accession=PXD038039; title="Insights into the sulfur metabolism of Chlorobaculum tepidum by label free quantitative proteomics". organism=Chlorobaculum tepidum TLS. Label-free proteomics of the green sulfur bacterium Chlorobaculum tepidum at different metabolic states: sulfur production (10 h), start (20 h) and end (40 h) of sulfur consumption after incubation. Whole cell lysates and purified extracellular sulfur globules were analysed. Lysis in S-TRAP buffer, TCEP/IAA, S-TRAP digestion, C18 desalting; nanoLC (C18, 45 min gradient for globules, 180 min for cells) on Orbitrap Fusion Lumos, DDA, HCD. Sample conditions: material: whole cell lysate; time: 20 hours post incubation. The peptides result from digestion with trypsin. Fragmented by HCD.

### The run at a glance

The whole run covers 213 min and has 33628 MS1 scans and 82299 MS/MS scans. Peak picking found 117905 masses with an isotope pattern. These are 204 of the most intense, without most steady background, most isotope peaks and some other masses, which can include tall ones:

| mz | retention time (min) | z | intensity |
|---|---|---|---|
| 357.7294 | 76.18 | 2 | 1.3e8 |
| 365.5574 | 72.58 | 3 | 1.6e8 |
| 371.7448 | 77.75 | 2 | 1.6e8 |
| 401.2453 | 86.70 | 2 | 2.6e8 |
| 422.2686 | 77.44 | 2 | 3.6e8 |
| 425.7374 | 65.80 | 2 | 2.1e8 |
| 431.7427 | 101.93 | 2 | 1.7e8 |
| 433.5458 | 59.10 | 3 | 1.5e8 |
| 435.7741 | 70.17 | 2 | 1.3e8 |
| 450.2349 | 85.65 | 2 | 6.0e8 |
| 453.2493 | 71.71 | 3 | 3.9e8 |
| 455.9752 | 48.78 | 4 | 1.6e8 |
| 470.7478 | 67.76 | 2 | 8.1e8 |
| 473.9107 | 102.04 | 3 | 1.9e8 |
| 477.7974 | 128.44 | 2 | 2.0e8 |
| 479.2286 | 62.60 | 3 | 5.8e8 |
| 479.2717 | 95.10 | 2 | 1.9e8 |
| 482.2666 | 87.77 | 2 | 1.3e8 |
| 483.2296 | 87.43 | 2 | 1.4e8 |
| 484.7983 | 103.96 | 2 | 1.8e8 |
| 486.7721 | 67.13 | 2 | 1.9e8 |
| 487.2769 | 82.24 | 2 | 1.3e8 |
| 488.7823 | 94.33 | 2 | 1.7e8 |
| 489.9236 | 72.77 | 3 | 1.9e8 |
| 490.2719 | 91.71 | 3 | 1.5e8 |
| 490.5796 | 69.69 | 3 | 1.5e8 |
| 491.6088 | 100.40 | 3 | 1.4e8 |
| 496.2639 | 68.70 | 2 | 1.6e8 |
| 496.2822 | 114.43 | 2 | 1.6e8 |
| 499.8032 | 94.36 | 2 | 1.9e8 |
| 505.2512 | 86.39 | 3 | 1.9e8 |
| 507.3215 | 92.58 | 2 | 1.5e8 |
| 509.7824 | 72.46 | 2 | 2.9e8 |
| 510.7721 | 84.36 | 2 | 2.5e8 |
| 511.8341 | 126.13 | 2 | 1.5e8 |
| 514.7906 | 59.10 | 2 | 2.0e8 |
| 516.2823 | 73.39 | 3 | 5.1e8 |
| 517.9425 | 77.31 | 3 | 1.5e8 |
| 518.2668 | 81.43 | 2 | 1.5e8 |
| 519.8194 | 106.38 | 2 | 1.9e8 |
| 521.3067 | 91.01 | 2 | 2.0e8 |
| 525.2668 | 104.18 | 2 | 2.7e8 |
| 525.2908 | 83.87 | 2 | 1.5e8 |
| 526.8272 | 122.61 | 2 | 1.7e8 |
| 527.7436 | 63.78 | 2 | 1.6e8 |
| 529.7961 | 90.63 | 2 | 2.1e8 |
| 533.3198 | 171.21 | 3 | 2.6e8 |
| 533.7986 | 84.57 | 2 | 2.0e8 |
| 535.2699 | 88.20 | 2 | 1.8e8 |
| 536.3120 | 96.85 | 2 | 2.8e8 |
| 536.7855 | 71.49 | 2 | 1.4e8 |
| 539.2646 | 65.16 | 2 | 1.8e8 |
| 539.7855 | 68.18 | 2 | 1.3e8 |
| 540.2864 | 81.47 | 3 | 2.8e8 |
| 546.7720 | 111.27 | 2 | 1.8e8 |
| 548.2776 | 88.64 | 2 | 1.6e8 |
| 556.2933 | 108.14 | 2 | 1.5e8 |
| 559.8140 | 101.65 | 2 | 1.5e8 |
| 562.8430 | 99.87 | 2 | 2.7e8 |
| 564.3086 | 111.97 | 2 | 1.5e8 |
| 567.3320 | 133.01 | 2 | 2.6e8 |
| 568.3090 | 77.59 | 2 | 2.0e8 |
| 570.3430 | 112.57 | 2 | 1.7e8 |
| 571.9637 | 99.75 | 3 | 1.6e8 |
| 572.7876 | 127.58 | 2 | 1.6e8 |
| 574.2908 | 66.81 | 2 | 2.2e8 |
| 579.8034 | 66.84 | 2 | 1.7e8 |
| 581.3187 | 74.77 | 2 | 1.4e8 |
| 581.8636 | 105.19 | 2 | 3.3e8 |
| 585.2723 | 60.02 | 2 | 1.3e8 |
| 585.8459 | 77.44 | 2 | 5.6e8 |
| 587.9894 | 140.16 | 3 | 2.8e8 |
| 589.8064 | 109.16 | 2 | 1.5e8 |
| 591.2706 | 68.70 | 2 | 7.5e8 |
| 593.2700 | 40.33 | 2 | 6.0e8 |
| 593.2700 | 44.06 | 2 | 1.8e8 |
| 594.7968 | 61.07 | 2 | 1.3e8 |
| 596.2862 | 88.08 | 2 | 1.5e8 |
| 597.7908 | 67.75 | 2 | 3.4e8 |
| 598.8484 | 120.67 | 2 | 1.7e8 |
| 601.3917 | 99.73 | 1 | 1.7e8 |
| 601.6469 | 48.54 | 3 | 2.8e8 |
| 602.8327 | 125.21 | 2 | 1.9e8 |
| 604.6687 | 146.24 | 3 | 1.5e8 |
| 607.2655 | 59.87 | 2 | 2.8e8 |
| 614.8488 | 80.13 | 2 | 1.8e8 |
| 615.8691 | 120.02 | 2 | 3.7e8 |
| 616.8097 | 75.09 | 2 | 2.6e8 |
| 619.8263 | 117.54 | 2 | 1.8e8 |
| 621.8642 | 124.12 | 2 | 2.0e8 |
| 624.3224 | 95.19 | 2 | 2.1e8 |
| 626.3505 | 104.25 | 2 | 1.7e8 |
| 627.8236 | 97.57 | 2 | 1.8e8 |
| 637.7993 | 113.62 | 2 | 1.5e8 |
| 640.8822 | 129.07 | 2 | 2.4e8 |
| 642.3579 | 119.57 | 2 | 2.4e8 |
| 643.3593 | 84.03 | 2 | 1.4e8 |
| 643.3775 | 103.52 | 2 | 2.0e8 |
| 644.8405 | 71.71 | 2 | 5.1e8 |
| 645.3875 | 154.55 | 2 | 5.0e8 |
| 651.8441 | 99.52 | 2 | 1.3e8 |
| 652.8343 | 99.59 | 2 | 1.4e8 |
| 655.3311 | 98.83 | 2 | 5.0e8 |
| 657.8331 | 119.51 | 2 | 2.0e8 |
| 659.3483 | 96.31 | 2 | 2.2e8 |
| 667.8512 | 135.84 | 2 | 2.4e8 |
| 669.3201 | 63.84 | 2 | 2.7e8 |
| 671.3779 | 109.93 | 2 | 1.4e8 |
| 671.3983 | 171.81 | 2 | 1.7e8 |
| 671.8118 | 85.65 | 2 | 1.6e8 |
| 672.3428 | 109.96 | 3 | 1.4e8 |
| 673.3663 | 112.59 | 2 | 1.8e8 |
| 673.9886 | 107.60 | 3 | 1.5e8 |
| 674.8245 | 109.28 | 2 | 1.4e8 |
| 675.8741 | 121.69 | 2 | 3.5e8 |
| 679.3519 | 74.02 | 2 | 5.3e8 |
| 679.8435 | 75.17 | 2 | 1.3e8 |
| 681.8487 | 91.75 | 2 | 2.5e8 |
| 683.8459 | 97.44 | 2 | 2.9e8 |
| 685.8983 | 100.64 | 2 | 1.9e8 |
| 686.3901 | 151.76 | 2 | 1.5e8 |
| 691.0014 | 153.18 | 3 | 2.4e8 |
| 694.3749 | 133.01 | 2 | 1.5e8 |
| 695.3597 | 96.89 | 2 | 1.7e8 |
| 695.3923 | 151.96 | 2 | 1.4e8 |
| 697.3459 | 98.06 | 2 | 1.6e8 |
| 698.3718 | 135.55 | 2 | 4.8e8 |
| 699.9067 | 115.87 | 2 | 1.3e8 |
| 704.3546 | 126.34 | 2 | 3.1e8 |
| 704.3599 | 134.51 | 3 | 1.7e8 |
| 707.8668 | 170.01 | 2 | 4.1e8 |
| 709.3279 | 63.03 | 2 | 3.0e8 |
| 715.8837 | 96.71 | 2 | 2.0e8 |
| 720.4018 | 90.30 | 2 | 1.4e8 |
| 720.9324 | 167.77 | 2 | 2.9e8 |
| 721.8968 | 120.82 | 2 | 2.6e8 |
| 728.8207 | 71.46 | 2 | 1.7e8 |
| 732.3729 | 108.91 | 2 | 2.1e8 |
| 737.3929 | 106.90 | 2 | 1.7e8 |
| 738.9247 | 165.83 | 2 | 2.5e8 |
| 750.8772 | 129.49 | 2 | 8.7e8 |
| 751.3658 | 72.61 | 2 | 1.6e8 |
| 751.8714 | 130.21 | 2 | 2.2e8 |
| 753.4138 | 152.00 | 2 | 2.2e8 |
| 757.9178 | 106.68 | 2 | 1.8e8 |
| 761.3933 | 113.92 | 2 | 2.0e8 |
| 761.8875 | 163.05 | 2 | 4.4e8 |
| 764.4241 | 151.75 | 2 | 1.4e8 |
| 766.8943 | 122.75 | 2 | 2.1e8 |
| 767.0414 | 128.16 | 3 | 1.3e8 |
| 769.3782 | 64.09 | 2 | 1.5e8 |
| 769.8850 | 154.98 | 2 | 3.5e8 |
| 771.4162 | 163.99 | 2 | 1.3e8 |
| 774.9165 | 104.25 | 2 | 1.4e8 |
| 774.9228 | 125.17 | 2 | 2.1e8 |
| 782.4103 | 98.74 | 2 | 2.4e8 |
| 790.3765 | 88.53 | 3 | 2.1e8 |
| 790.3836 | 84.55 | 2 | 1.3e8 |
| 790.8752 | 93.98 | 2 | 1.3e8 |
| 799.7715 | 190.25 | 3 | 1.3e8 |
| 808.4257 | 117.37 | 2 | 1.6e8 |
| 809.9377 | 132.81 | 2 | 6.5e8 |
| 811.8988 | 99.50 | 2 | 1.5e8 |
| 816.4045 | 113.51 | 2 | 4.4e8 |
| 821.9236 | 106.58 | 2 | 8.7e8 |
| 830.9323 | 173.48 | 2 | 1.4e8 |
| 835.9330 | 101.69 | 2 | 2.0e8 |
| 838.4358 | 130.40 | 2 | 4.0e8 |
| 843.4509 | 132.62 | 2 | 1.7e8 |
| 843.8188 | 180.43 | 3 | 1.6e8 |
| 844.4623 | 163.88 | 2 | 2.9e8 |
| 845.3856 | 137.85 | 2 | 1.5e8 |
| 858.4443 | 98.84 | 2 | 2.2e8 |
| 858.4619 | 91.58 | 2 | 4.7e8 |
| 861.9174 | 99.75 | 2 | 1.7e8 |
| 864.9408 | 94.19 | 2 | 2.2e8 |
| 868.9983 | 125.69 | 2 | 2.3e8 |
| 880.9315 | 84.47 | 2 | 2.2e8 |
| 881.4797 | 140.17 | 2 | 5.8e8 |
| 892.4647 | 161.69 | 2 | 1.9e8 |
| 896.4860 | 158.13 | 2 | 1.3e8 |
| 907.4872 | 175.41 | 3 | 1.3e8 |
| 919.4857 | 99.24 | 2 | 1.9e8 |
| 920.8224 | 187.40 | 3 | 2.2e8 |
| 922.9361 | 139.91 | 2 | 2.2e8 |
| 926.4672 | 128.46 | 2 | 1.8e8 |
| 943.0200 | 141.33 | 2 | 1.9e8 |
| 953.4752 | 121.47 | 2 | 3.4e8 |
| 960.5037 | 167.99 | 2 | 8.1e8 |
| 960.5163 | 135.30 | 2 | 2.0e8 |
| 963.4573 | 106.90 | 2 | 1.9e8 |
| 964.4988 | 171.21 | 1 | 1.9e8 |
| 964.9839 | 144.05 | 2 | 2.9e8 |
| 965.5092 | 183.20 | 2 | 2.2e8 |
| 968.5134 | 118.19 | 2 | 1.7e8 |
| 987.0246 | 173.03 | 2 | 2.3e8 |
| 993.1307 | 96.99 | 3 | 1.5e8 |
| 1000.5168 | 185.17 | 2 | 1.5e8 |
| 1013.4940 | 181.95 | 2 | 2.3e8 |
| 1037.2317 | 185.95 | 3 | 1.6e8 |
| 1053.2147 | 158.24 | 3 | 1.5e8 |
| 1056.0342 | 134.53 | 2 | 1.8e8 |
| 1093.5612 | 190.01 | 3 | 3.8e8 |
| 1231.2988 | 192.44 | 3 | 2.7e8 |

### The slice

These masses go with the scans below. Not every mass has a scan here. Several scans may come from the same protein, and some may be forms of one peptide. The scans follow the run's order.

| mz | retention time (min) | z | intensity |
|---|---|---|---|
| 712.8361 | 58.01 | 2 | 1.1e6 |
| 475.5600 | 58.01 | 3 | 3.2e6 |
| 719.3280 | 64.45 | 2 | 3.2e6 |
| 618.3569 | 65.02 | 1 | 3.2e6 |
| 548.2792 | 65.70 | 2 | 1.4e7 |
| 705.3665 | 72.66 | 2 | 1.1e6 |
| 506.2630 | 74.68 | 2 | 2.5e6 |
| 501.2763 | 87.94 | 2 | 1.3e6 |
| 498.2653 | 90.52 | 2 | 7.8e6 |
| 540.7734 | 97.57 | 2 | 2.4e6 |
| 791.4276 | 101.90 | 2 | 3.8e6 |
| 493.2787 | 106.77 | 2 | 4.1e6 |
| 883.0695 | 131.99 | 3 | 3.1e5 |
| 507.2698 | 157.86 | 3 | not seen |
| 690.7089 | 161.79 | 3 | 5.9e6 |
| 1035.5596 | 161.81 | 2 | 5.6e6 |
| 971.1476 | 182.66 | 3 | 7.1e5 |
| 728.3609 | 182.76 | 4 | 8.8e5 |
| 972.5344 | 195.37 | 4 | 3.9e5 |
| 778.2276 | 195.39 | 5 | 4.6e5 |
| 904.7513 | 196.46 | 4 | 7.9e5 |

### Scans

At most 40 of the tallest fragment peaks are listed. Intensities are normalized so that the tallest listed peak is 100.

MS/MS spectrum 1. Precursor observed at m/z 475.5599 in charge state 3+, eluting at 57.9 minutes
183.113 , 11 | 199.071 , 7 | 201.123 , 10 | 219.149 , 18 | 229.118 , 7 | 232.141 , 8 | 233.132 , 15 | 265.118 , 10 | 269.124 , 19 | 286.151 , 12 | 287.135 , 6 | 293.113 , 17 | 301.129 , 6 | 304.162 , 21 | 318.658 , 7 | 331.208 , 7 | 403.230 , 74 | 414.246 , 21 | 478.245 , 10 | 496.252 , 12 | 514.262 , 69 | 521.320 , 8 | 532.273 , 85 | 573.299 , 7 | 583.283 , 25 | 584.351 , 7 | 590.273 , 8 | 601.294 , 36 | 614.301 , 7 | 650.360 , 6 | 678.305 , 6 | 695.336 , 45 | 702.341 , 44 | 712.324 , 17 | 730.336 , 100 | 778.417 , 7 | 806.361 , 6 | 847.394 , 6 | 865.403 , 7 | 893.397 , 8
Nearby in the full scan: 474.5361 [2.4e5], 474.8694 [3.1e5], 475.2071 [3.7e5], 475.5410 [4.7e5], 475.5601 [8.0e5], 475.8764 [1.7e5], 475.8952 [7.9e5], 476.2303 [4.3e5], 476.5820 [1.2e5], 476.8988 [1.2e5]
Proposed peptide: ERIDSEYEVER
Probability: 0.99
Marked peaks:
ion	m/z
internal ID-28	201.123
internal ID	229.118
internal EY-28	265.118
b2-17	269.124
b2	286.151
y2-17	287.135
internal EY	293.113
y2	304.162
y3	403.230
b4-18	496.252
b4	514.262
y4	532.273
a5	573.299
b5-18	583.283
b5	601.294
y5-17	678.305
y5	695.336
a6	702.341
b6-18	712.324
b6	730.336
y6-18	806.361
a7	865.403
b7	893.397

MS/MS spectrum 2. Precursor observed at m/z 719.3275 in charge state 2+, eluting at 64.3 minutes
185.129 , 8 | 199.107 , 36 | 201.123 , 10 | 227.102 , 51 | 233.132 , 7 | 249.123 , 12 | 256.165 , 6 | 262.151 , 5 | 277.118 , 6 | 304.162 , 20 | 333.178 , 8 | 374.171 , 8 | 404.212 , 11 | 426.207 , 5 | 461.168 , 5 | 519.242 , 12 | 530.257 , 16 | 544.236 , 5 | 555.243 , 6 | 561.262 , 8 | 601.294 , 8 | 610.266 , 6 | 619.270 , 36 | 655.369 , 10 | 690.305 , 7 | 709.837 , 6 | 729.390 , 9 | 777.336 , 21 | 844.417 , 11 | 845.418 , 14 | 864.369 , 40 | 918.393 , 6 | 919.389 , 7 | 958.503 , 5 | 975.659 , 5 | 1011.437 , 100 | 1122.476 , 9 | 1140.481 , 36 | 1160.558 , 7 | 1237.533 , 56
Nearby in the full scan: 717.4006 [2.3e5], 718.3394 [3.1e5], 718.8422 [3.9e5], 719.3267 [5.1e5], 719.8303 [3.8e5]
Proposed peptide: TVPEFSSEQEER
Probability: 0.99
Marked peaks:
ion	m/z
internal PE-28	199.107
b2	201.123
internal PE	227.102
internal EF-28	249.123
internal EF	277.118
y2	304.162
internal PEF	374.171
y4-17	544.236
y4	561.262
y10-18^2+	610.266
y10^2+	619.270
y5	690.305
y6	777.336
y7	864.369
y8	1011.437
y9-18	1122.476
y9	1140.481
y10	1237.533

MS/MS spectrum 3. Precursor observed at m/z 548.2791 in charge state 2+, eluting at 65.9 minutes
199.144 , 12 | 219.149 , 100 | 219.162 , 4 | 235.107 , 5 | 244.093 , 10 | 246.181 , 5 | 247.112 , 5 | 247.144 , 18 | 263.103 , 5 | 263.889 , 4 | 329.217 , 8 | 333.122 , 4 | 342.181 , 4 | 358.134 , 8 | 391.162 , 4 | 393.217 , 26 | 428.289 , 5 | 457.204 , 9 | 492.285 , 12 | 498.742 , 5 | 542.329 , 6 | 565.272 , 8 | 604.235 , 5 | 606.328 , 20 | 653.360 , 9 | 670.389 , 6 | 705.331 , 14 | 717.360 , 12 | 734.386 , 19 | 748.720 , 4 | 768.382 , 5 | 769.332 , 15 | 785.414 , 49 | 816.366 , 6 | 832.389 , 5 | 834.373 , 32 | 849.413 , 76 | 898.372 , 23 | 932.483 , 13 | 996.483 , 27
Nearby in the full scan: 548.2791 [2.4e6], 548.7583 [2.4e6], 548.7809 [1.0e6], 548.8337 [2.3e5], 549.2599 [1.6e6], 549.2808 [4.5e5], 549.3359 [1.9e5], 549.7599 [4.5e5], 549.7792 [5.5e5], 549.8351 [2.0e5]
Proposed peptide: VFDQNVM(+15.99)VK
Probability: 0.99
Marked peaks:
ion	m/z
a2	219.149
internal FD-28	235.107
internal DQ	244.093
y2	246.181
internal VM(+15.99)	247.112
b2	247.144
internal FD	263.103
y3-64	329.217
internal DQN	358.134
internal FDQ	391.162
y3	393.217
y4-64	428.289
internal DQNV	457.204
y4	492.285
y8^2+	498.742
y5-64	542.329
y5	606.328
y6-64	670.389
y6-17	717.360
y6	734.386
y7-64	785.414
y7-17	832.389
y7	849.413
y8-64	932.483
y8	996.483

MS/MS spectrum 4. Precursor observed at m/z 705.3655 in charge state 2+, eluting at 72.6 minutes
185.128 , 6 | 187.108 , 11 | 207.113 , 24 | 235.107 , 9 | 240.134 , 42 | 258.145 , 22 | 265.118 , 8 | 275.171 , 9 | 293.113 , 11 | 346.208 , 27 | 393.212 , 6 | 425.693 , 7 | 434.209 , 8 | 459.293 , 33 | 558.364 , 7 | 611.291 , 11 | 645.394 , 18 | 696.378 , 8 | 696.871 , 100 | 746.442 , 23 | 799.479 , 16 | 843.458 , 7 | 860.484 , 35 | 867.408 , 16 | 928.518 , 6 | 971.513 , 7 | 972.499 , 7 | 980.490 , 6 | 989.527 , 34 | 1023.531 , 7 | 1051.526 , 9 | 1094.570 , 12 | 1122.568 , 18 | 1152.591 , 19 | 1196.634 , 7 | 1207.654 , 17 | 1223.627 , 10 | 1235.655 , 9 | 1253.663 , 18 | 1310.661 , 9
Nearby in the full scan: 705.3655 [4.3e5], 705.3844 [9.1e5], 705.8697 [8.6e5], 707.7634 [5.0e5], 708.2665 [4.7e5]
Proposed peptide: VSAYENTSVLAQK
Probability: 0.99
Marked peaks:
ion	m/z
internal LA	185.128
b2	187.108
internal AY-28	207.113
internal AY	235.107
b3-18	240.134
b3	258.145
internal YE-28	265.118
y2	275.171
internal YE	293.113
y3	346.208
y4	459.293
y5	558.364
y6	645.394
y7	746.442
y8-17	843.458
y8	860.484
y9-18	971.513
y9-17	972.499
y9	989.527
y10	1152.591
y11	1223.627
y12	1310.661

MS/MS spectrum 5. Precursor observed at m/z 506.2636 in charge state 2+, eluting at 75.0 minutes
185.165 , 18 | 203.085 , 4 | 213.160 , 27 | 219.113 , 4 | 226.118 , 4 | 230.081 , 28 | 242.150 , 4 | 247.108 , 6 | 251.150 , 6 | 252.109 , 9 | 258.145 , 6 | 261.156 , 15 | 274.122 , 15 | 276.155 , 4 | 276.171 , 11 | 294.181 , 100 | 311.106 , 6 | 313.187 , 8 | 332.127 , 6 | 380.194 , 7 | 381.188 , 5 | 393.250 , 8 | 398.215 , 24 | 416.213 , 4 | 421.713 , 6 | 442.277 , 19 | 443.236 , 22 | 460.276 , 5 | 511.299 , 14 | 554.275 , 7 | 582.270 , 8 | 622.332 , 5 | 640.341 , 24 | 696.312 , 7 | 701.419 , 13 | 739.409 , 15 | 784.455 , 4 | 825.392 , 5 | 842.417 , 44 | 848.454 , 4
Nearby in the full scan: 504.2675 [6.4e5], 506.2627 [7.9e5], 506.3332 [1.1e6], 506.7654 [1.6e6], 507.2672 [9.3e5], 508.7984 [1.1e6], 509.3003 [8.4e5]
Proposed peptide: YM(+15.99)LQAIEK
Probability: 0.90
Marked peaks:
ion	m/z
b2-64	247.108
y2-18	258.145
y2	276.155
b2	311.106
y7-17^2+	416.213
y4	460.276
y6	701.419
y7-64	784.455
y7	848.454

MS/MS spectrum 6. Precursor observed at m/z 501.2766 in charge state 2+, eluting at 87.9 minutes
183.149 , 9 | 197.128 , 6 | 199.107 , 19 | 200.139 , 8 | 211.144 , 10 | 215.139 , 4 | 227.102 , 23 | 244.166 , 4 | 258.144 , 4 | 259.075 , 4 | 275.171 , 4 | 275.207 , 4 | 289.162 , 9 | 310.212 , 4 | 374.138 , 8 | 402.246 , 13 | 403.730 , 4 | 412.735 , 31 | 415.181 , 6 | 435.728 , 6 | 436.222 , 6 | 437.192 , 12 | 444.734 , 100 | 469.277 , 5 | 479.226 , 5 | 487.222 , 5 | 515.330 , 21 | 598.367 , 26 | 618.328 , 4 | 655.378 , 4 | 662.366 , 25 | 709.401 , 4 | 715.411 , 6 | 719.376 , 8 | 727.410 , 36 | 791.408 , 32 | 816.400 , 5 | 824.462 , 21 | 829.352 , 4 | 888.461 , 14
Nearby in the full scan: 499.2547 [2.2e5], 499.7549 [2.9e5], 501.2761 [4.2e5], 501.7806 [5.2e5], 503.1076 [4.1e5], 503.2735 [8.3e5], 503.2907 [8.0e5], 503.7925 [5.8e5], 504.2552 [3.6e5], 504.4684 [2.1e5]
Proposed peptide: LPEM(+15.99)LLNR
Probability: 0.99
Marked peaks:
ion	m/z
a2	183.149
internal PE-28	199.107
b2	211.144
internal PE	227.102
y2	289.162
internal PEM(+15.99)	374.138
y3	402.246
y7-64^2+	412.735
y7-18^2+	435.728
y7-17^2+	436.222
y7^2+	444.734
precursor-64^2+	469.277
b4	487.222
y4	515.330
y5-64	598.367
y5	662.366
y6-64	727.410
y6	791.408
y7-64	824.462
y7	888.461

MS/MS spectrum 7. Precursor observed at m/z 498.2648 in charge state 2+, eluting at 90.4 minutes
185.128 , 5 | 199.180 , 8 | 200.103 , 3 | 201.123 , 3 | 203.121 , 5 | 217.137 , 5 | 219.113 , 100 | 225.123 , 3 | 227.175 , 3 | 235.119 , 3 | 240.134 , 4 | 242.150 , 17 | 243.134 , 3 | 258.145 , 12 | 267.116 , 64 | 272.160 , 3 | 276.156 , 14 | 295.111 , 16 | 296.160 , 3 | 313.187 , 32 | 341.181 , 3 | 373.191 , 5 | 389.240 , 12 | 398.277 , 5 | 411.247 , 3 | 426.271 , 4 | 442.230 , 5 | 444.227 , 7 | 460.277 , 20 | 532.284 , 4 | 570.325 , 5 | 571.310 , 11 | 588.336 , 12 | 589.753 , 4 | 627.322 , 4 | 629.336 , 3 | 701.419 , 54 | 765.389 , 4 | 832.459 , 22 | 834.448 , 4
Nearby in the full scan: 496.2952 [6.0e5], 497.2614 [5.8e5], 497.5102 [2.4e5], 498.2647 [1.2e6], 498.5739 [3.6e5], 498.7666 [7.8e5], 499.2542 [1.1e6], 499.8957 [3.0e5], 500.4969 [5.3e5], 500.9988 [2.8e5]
Compared with scan 5, the neutral mass is about 16.00 Da lighter. The peaks in common include that scan's y2, y4 and y6. Moved by the same mass: scan 5's b2 to 295.111, y7 to 832.459.
Proposed peptide: YMLQAIEK
Probability: 0.99
Marked peaks:
ion	m/z
internal AI	185.128
internal QA	200.103
internal IE-18	225.123
internal LQ	242.150
internal IE	243.134
y2-18	258.145
a2	267.116
y2	276.156
b2	295.111
internal LQA	313.187
internal MLQ	373.191
y3	389.240
internal LQAI	426.271
internal QAIE	442.230
internal MLQA	444.227
y4	460.277
y5-18	570.325
y5-17	571.310
y5	588.336
y6	701.419
y7	832.459

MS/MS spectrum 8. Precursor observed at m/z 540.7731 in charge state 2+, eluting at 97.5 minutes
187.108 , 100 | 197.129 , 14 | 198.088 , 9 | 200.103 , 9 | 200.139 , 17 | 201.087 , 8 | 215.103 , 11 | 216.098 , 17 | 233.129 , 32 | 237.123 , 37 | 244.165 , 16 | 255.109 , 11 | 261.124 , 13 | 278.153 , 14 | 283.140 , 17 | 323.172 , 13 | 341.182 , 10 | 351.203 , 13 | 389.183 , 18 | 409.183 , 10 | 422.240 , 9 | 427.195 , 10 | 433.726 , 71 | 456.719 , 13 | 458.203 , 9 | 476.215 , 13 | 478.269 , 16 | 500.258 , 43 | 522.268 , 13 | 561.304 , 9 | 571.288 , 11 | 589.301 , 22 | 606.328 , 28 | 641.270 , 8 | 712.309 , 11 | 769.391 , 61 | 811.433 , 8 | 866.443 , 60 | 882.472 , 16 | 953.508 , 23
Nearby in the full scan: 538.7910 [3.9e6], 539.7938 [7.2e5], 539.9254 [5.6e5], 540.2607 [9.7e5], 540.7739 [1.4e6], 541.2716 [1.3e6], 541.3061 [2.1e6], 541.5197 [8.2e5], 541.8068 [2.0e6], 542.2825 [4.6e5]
Proposed peptide: DVPYQSLMK
Probability: 0.99
Marked peaks:
ion	m/z
a2	187.108
internal VP	197.129
internal QS-18	198.088
b2	215.103
internal QS	216.098
y2-17	261.124
y2	278.153
internal PYQ	389.183
y7^2+	433.726
internal PYQS	476.215
y4	478.269
y5-17	589.301
y5	606.328
y6	769.391
y7	866.443
Probable co-eluting peptide: KAAFLEAGFK/2 at m/z 541.31, with b2 200.139, y3 351.203, y4 422.240, y7 811.433, y8 882.472, y9 953.508

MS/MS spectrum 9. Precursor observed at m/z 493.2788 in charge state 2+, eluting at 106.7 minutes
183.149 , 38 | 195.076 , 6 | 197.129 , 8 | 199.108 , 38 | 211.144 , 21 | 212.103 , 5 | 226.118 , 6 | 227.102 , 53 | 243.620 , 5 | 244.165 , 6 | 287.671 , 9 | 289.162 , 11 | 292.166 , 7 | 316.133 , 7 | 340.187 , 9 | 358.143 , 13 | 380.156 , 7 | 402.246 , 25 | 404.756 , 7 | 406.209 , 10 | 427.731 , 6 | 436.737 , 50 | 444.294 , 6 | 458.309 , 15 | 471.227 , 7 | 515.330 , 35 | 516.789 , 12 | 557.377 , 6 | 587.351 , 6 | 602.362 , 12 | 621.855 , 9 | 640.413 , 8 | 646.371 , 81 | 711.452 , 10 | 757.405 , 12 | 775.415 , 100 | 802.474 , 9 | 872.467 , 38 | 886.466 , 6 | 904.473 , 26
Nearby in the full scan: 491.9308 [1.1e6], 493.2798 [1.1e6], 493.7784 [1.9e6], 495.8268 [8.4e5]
Compared with scan 6, this peptide measures about 16.00 Da lighter. Recurring here: that scan's b2, y2, y3 and y4. Shifted by that mass, divided by the ion's charge: scan 6's b4 to 471.227, y5 to 646.371, y6 to 775.415, y7 to 872.467, y7^2+ to 436.737.
Proposed peptide: LPEMLLNR
Probability: 0.99
Marked peaks:
ion	m/z
a2	183.149
internal PE-28	199.108
b2	211.144
internal PE	227.102
y2	289.162
b3	340.187
internal PEM	358.143
y3	402.246
y7-18^2+	427.731
y7^2+	436.737
b4	471.227
y4	515.330
y5	646.371
y6-18	757.405
y6	775.415
y7	872.467

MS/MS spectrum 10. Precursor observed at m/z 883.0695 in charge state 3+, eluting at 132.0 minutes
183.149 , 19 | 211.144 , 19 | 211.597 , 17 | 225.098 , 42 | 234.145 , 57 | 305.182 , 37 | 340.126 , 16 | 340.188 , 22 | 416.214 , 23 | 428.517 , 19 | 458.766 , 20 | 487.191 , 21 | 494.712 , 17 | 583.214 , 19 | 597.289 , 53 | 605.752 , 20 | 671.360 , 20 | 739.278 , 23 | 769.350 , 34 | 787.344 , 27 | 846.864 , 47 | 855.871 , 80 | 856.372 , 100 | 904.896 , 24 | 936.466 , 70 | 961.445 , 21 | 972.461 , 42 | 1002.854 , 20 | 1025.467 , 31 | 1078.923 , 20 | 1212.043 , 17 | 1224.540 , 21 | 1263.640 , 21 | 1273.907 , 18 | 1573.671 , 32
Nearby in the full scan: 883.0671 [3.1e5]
Proposed peptide: none found
Part of the spectrum fits: HSDFHDLRDITEEDPLEYEASK/3 at m/z 882.74, with b2 225.098, y2 234.145, y3 305.182, b3 340.126, b4 487.191, y5 597.289, b6 739.278, y8 936.466

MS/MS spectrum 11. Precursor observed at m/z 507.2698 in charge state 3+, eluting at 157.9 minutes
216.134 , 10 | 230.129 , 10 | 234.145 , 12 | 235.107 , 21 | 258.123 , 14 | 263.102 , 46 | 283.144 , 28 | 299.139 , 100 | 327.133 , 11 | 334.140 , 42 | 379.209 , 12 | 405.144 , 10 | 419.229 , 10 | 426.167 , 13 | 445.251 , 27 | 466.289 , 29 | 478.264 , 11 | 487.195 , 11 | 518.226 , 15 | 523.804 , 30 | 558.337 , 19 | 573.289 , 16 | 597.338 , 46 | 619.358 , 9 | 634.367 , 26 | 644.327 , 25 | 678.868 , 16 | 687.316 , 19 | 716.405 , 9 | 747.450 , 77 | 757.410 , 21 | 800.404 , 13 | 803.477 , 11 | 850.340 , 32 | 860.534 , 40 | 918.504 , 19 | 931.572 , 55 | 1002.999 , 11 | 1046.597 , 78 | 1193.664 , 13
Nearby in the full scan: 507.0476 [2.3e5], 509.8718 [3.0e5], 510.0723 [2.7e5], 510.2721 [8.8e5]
Proposed peptide: YYFDAILRPFSK
Probability: 0.99
Marked peaks:
ion	m/z
y2-18	216.134
y2	234.145
internal FS	235.107
internal FD	263.102
a2	299.139
b2	327.133
internal FDA	334.140
internal YFD	426.167
y8^2+	466.289
y4	478.264
y9^2+	523.804
y10^2+	597.338
y5	634.367
y11^2+	678.868
y6	747.450
y7	860.534
y8	931.572
y9	1046.597
y10	1193.664

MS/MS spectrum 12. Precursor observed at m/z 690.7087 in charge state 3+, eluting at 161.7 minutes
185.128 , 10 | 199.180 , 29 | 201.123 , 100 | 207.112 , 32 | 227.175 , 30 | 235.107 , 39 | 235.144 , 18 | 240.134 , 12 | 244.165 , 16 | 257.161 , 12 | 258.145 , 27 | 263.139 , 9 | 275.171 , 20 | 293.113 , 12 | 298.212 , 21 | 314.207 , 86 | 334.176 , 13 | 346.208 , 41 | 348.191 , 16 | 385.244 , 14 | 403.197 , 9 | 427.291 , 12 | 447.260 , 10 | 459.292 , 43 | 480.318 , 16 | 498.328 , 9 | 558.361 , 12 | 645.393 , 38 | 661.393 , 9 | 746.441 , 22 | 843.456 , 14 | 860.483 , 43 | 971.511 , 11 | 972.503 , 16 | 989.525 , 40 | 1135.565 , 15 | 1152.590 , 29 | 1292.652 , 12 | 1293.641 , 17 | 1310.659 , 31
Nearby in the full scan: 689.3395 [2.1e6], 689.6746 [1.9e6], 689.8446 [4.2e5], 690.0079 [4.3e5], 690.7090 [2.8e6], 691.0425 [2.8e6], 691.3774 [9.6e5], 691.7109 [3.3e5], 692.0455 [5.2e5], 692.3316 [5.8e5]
Compared with scan 4, this peptide measures about 660.39 Da heavier. Shared peaks include that scan's y4, y5, y6, y7, y8, y9, y10 and y12.
Proposed peptide: SILIAYVSAYENTSVLAQK
Probability: 0.99
Marked peaks:
ion	m/z
internal IA	185.128
internal IL-28	199.180
b2	201.123
internal AY-28	207.112
internal IL	227.175
internal AY	235.107
internal YV-28	235.144
y2-18	257.161
y2-17	258.145
internal YV	263.139
y2	275.171
internal YE	293.113
internal LIA	298.212
b3	314.207
internal AYV	334.176
y3	346.208
internal IAY	348.191
b4	427.291
internal IAYV	447.260
y4	459.292
b5-18	480.318
b5	498.328
y5	558.361
y6	645.393
b6	661.393
y7	746.441
y8-17	843.456
y8	860.483
y9-18	971.511
y9-17	972.503
y9	989.525
y10-17	1135.565
y10	1152.590
y12-18	1292.652
y12-17	1293.641
y12	1310.659

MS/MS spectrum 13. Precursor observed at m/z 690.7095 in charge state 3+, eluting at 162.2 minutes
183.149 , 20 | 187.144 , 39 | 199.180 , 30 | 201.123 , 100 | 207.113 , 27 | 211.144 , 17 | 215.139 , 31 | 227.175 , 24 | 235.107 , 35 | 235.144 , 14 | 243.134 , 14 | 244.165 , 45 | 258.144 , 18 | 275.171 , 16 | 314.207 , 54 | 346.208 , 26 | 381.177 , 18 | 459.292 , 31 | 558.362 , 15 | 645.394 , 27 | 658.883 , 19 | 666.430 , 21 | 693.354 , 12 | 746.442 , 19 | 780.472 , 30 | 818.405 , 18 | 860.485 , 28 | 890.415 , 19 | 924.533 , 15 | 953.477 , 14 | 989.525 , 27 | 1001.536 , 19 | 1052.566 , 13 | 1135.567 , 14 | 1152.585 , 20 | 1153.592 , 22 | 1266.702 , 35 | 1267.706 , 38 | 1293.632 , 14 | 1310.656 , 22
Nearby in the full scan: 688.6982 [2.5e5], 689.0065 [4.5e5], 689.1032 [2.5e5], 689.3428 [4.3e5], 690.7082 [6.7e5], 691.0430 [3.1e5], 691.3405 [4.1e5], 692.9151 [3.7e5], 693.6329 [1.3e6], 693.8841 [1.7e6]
Same precursor as scan 12. The peaks in common include scan 12's y4, y5, y6, y7, y8, y9, y10 and y12.
Proposed peptide: SILIAYVSAYENTSVLAQK
Probability: 0.99
Marked peaks:
ion	m/z
internal IL-28	199.180
b2	201.123
internal AY-28	207.113
internal IL	227.175
internal AY	235.107
y2-17	258.144
y2	275.171
b3	314.207
y3	346.208
y4	459.292
y5	558.362
y6	645.394
y7	746.442
y8	860.485
y9	989.525
y10-17	1135.567
y10	1152.585
y10 iso1	1153.592
y12-17	1293.632
y12	1310.656

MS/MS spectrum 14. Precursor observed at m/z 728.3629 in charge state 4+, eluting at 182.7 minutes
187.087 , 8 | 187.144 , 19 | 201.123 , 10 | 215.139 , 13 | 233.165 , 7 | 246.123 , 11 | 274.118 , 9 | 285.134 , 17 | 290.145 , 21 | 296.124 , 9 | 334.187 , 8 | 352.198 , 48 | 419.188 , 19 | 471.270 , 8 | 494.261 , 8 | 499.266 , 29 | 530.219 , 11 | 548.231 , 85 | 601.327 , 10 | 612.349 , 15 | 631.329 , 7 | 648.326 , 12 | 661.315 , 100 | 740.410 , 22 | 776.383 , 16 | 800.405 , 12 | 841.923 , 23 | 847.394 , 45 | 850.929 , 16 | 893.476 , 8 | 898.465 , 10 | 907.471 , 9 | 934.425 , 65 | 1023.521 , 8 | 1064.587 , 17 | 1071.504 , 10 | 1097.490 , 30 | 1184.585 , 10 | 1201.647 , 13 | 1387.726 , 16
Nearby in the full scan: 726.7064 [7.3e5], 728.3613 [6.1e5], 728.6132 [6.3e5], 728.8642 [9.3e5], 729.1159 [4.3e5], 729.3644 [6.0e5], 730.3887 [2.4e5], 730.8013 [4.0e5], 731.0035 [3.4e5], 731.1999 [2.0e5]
Proposed peptide: TIHFIGAPNLHWPDTIYSWLEEDR
Probability: 0.99
Marked peaks:
ion	m/z
a2	187.144
b2	215.139
internal SW-28	246.123
internal SW	274.118
internal HF	285.134
y2	290.145
b3-18	334.187
b3	352.198
y3	419.188
a4	471.270
b4	499.266
y4-18	530.219
y4	548.231
b11^2+	601.327
b5	612.349
internal PNLHW	648.326
y5	661.315
b7	740.410
b14^2+	800.405
b15-18^2+	841.923
y6	847.394
b15^2+	850.929
b16-18^2+	898.465
b16^2+	907.471
y7	934.425
b18-18^2+	1023.521
b10	1064.587
y8	1097.490
b11	1201.647
b12	1387.726

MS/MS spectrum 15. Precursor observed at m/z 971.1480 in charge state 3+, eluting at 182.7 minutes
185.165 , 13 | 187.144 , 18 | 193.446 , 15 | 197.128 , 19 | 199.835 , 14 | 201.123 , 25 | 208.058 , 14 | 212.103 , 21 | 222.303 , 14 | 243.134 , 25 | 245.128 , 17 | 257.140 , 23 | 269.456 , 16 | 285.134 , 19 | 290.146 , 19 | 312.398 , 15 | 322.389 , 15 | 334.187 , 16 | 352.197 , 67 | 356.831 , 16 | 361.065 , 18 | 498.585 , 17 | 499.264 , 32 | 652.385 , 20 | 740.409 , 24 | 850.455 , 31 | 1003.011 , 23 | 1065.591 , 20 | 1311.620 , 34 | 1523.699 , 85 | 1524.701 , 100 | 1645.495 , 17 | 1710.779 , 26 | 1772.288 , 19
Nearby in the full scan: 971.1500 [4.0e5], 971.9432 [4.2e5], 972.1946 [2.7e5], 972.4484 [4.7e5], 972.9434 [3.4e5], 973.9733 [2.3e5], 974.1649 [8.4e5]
Proposed peptide: TIHFIGAPNLHWPDTIYSWLEEDR with an M+1 precursor
Probability: 0.90
Marked peaks:
ion	m/z
a2	187.144
b2-18	197.128
y2	290.146
b3-18	334.187
b3	352.197
b4	499.264
b7	740.409
y10	1311.620
y12	1523.699
y12 iso1	1524.701

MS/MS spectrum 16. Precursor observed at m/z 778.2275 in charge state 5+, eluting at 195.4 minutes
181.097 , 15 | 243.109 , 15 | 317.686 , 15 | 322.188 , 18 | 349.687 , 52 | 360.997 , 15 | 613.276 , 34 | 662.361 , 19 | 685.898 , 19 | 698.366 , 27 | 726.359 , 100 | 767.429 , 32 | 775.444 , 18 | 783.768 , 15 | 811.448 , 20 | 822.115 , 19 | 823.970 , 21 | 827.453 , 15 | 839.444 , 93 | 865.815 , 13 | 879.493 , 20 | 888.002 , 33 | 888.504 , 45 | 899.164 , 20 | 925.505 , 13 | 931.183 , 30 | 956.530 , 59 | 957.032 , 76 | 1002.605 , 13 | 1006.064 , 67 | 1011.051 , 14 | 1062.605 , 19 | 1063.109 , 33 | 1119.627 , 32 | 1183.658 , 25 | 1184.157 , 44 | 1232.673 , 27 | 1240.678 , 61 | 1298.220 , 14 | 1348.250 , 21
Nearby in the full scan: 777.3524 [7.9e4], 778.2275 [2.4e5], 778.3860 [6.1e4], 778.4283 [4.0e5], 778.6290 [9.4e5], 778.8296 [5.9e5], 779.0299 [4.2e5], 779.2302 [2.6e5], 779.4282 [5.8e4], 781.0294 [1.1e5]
Proposed peptide: IAHSM(+15.99)GIIIGSPTINQNIVHQIYGIFAVLNPLRDR
Probability: 0.90
Marked peaks:
ion	m/z
internal NQ	243.109
b3	322.188
b6	613.276
b7-64	662.361
y12^2+	685.898
a7	698.366
b7	726.359
y13^2+	767.429
b8-64	775.444
a8	811.448
y14^2+	823.970
y21^3+	827.453
b8	839.444
y15-17^2+	879.493
y15^2+	888.002
y15^2+ iso1	888.504
y24^3+	931.183
y16^2+	956.530
y16^2+ iso1	957.032
y17^2+	1006.064
y18^2+	1062.605
y18^2+ iso1	1063.109
y19^2+	1119.627
y20^2+	1183.658
y20^2+ iso1	1184.157
y21^2+	1240.678

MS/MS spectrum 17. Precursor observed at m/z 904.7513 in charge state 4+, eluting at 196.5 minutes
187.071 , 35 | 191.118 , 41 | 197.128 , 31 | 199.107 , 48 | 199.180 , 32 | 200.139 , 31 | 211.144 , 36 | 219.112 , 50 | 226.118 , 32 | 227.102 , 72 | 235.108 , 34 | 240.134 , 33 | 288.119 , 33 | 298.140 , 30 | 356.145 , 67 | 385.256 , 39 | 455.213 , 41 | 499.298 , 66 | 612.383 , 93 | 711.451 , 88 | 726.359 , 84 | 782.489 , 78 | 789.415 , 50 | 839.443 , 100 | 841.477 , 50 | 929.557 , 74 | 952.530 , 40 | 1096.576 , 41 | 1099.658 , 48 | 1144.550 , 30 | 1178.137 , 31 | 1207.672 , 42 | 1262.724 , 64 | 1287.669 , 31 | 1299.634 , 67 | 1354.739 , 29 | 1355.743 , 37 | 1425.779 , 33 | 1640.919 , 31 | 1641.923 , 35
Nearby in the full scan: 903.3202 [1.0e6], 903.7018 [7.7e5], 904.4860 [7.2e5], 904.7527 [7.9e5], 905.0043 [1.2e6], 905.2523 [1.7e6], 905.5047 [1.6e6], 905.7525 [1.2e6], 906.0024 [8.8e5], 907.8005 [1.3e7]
Proposed peptide: IAHSM(+15.99)GIIIGSPTINQNIVHQIYGIFAVLNPLR
Probability: 0.90
Marked peaks:
ion	m/z
internal FA-28	191.118
internal PT	199.107
internal PL	211.144
internal FA	219.112
b6-18^2+	298.140
y3	385.256
y4	499.298
y5	612.383
y6	711.451
b7	726.359
y7	782.489
b8	839.443
y8	929.557
b9	952.530
b11	1096.576
y10	1099.658
y11	1262.724
b24^2+	1287.669
y14	1640.919
y14 iso1	1641.923

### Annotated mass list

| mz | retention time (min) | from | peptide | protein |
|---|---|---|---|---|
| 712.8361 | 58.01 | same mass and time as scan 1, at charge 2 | ERIDSEYEVER | Helix-turn-helix protein, CopG family (Q8KE70) |
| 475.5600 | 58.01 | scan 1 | ERIDSEYEVER | Helix-turn-helix protein, CopG family (Q8KE70) |
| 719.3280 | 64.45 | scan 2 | TVPEFSSEQEER | Helix-turn-helix protein, CopG family (Q8KE70) |
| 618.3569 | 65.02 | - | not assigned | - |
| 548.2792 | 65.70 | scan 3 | VFDQNVM(+15.99)VK | Rubredoxin:oxygen oxidoreductase, putative (Q8KA83) |
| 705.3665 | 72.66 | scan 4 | VSAYENTSVLAQK | Rubredoxin:oxygen oxidoreductase, putative (Q8KA83) |
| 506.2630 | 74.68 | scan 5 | YM(+15.99)LQAIEK | Rubredoxin:oxygen oxidoreductase, putative (Q8KA83) |
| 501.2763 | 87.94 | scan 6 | LPEM(+15.99)LLNR | Helix-turn-helix protein, CopG family (Q8KE70) |
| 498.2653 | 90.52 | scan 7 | YMLQAIEK | Rubredoxin:oxygen oxidoreductase, putative (Q8KA83) |
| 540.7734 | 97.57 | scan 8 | DVPYQSLMK | Helix-turn-helix protein, CopG family (Q8KE70) |
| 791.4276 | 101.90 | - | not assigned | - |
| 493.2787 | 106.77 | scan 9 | LPEMLLNR | Helix-turn-helix protein, CopG family (Q8KE70) |
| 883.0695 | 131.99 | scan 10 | not assigned | - |
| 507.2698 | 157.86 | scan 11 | YYFDAILRPFSK | Rubredoxin:oxygen oxidoreductase, putative (Q8KA83) |
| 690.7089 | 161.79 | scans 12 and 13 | SILIAYVSAYENTSVLAQK | Rubredoxin:oxygen oxidoreductase, putative (Q8KA83) |
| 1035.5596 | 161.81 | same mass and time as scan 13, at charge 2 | SILIAYVSAYENTSVLAQK | Rubredoxin:oxygen oxidoreductase, putative (Q8KA83) |
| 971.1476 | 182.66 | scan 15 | TIHFIGAPNLHWPDTIYSWLEEDR with an M+1 precursor | Rubredoxin:oxygen oxidoreductase, putative (Q8KA83) |
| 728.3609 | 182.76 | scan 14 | TIHFIGAPNLHWPDTIYSWLEEDR | Rubredoxin:oxygen oxidoreductase, putative (Q8KA83) |
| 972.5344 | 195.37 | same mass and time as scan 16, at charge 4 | IAHSM(+15.99)GIIIGSPTINQNIVHQIYGIFAVLNPLRDR | Rubredoxin:oxygen oxidoreductase, putative (Q8KA83) |
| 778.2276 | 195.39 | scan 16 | IAHSM(+15.99)GIIIGSPTINQNIVHQIYGIFAVLNPLRDR | Rubredoxin:oxygen oxidoreductase, putative (Q8KA83) |
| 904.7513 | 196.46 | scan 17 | IAHSM(+15.99)GIIIGSPTINQNIVHQIYGIFAVLNPLR | Rubredoxin:oxygen oxidoreductase, putative (Q8KA83) |

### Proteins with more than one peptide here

- Scans 1, 2, 6, 8 and 9: 4 peptides of Helix-turn-helix protein, CopG family (CT0820, Q8KE70). These scans cover residues 7-18, 54-61, 70-78 and 83-93 of its 101 residues.
- Scans 3, 4, 5, 7, 11, 12, 13, 14, 15, 16 and 17: 8 peptides of Rubredoxin:oxygen oxidoreductase, putative (CT2285, Q8KA83). These scans cover residues 138-161, 192-211, 254-272, 302-336 and 367-375 of its 408 residues.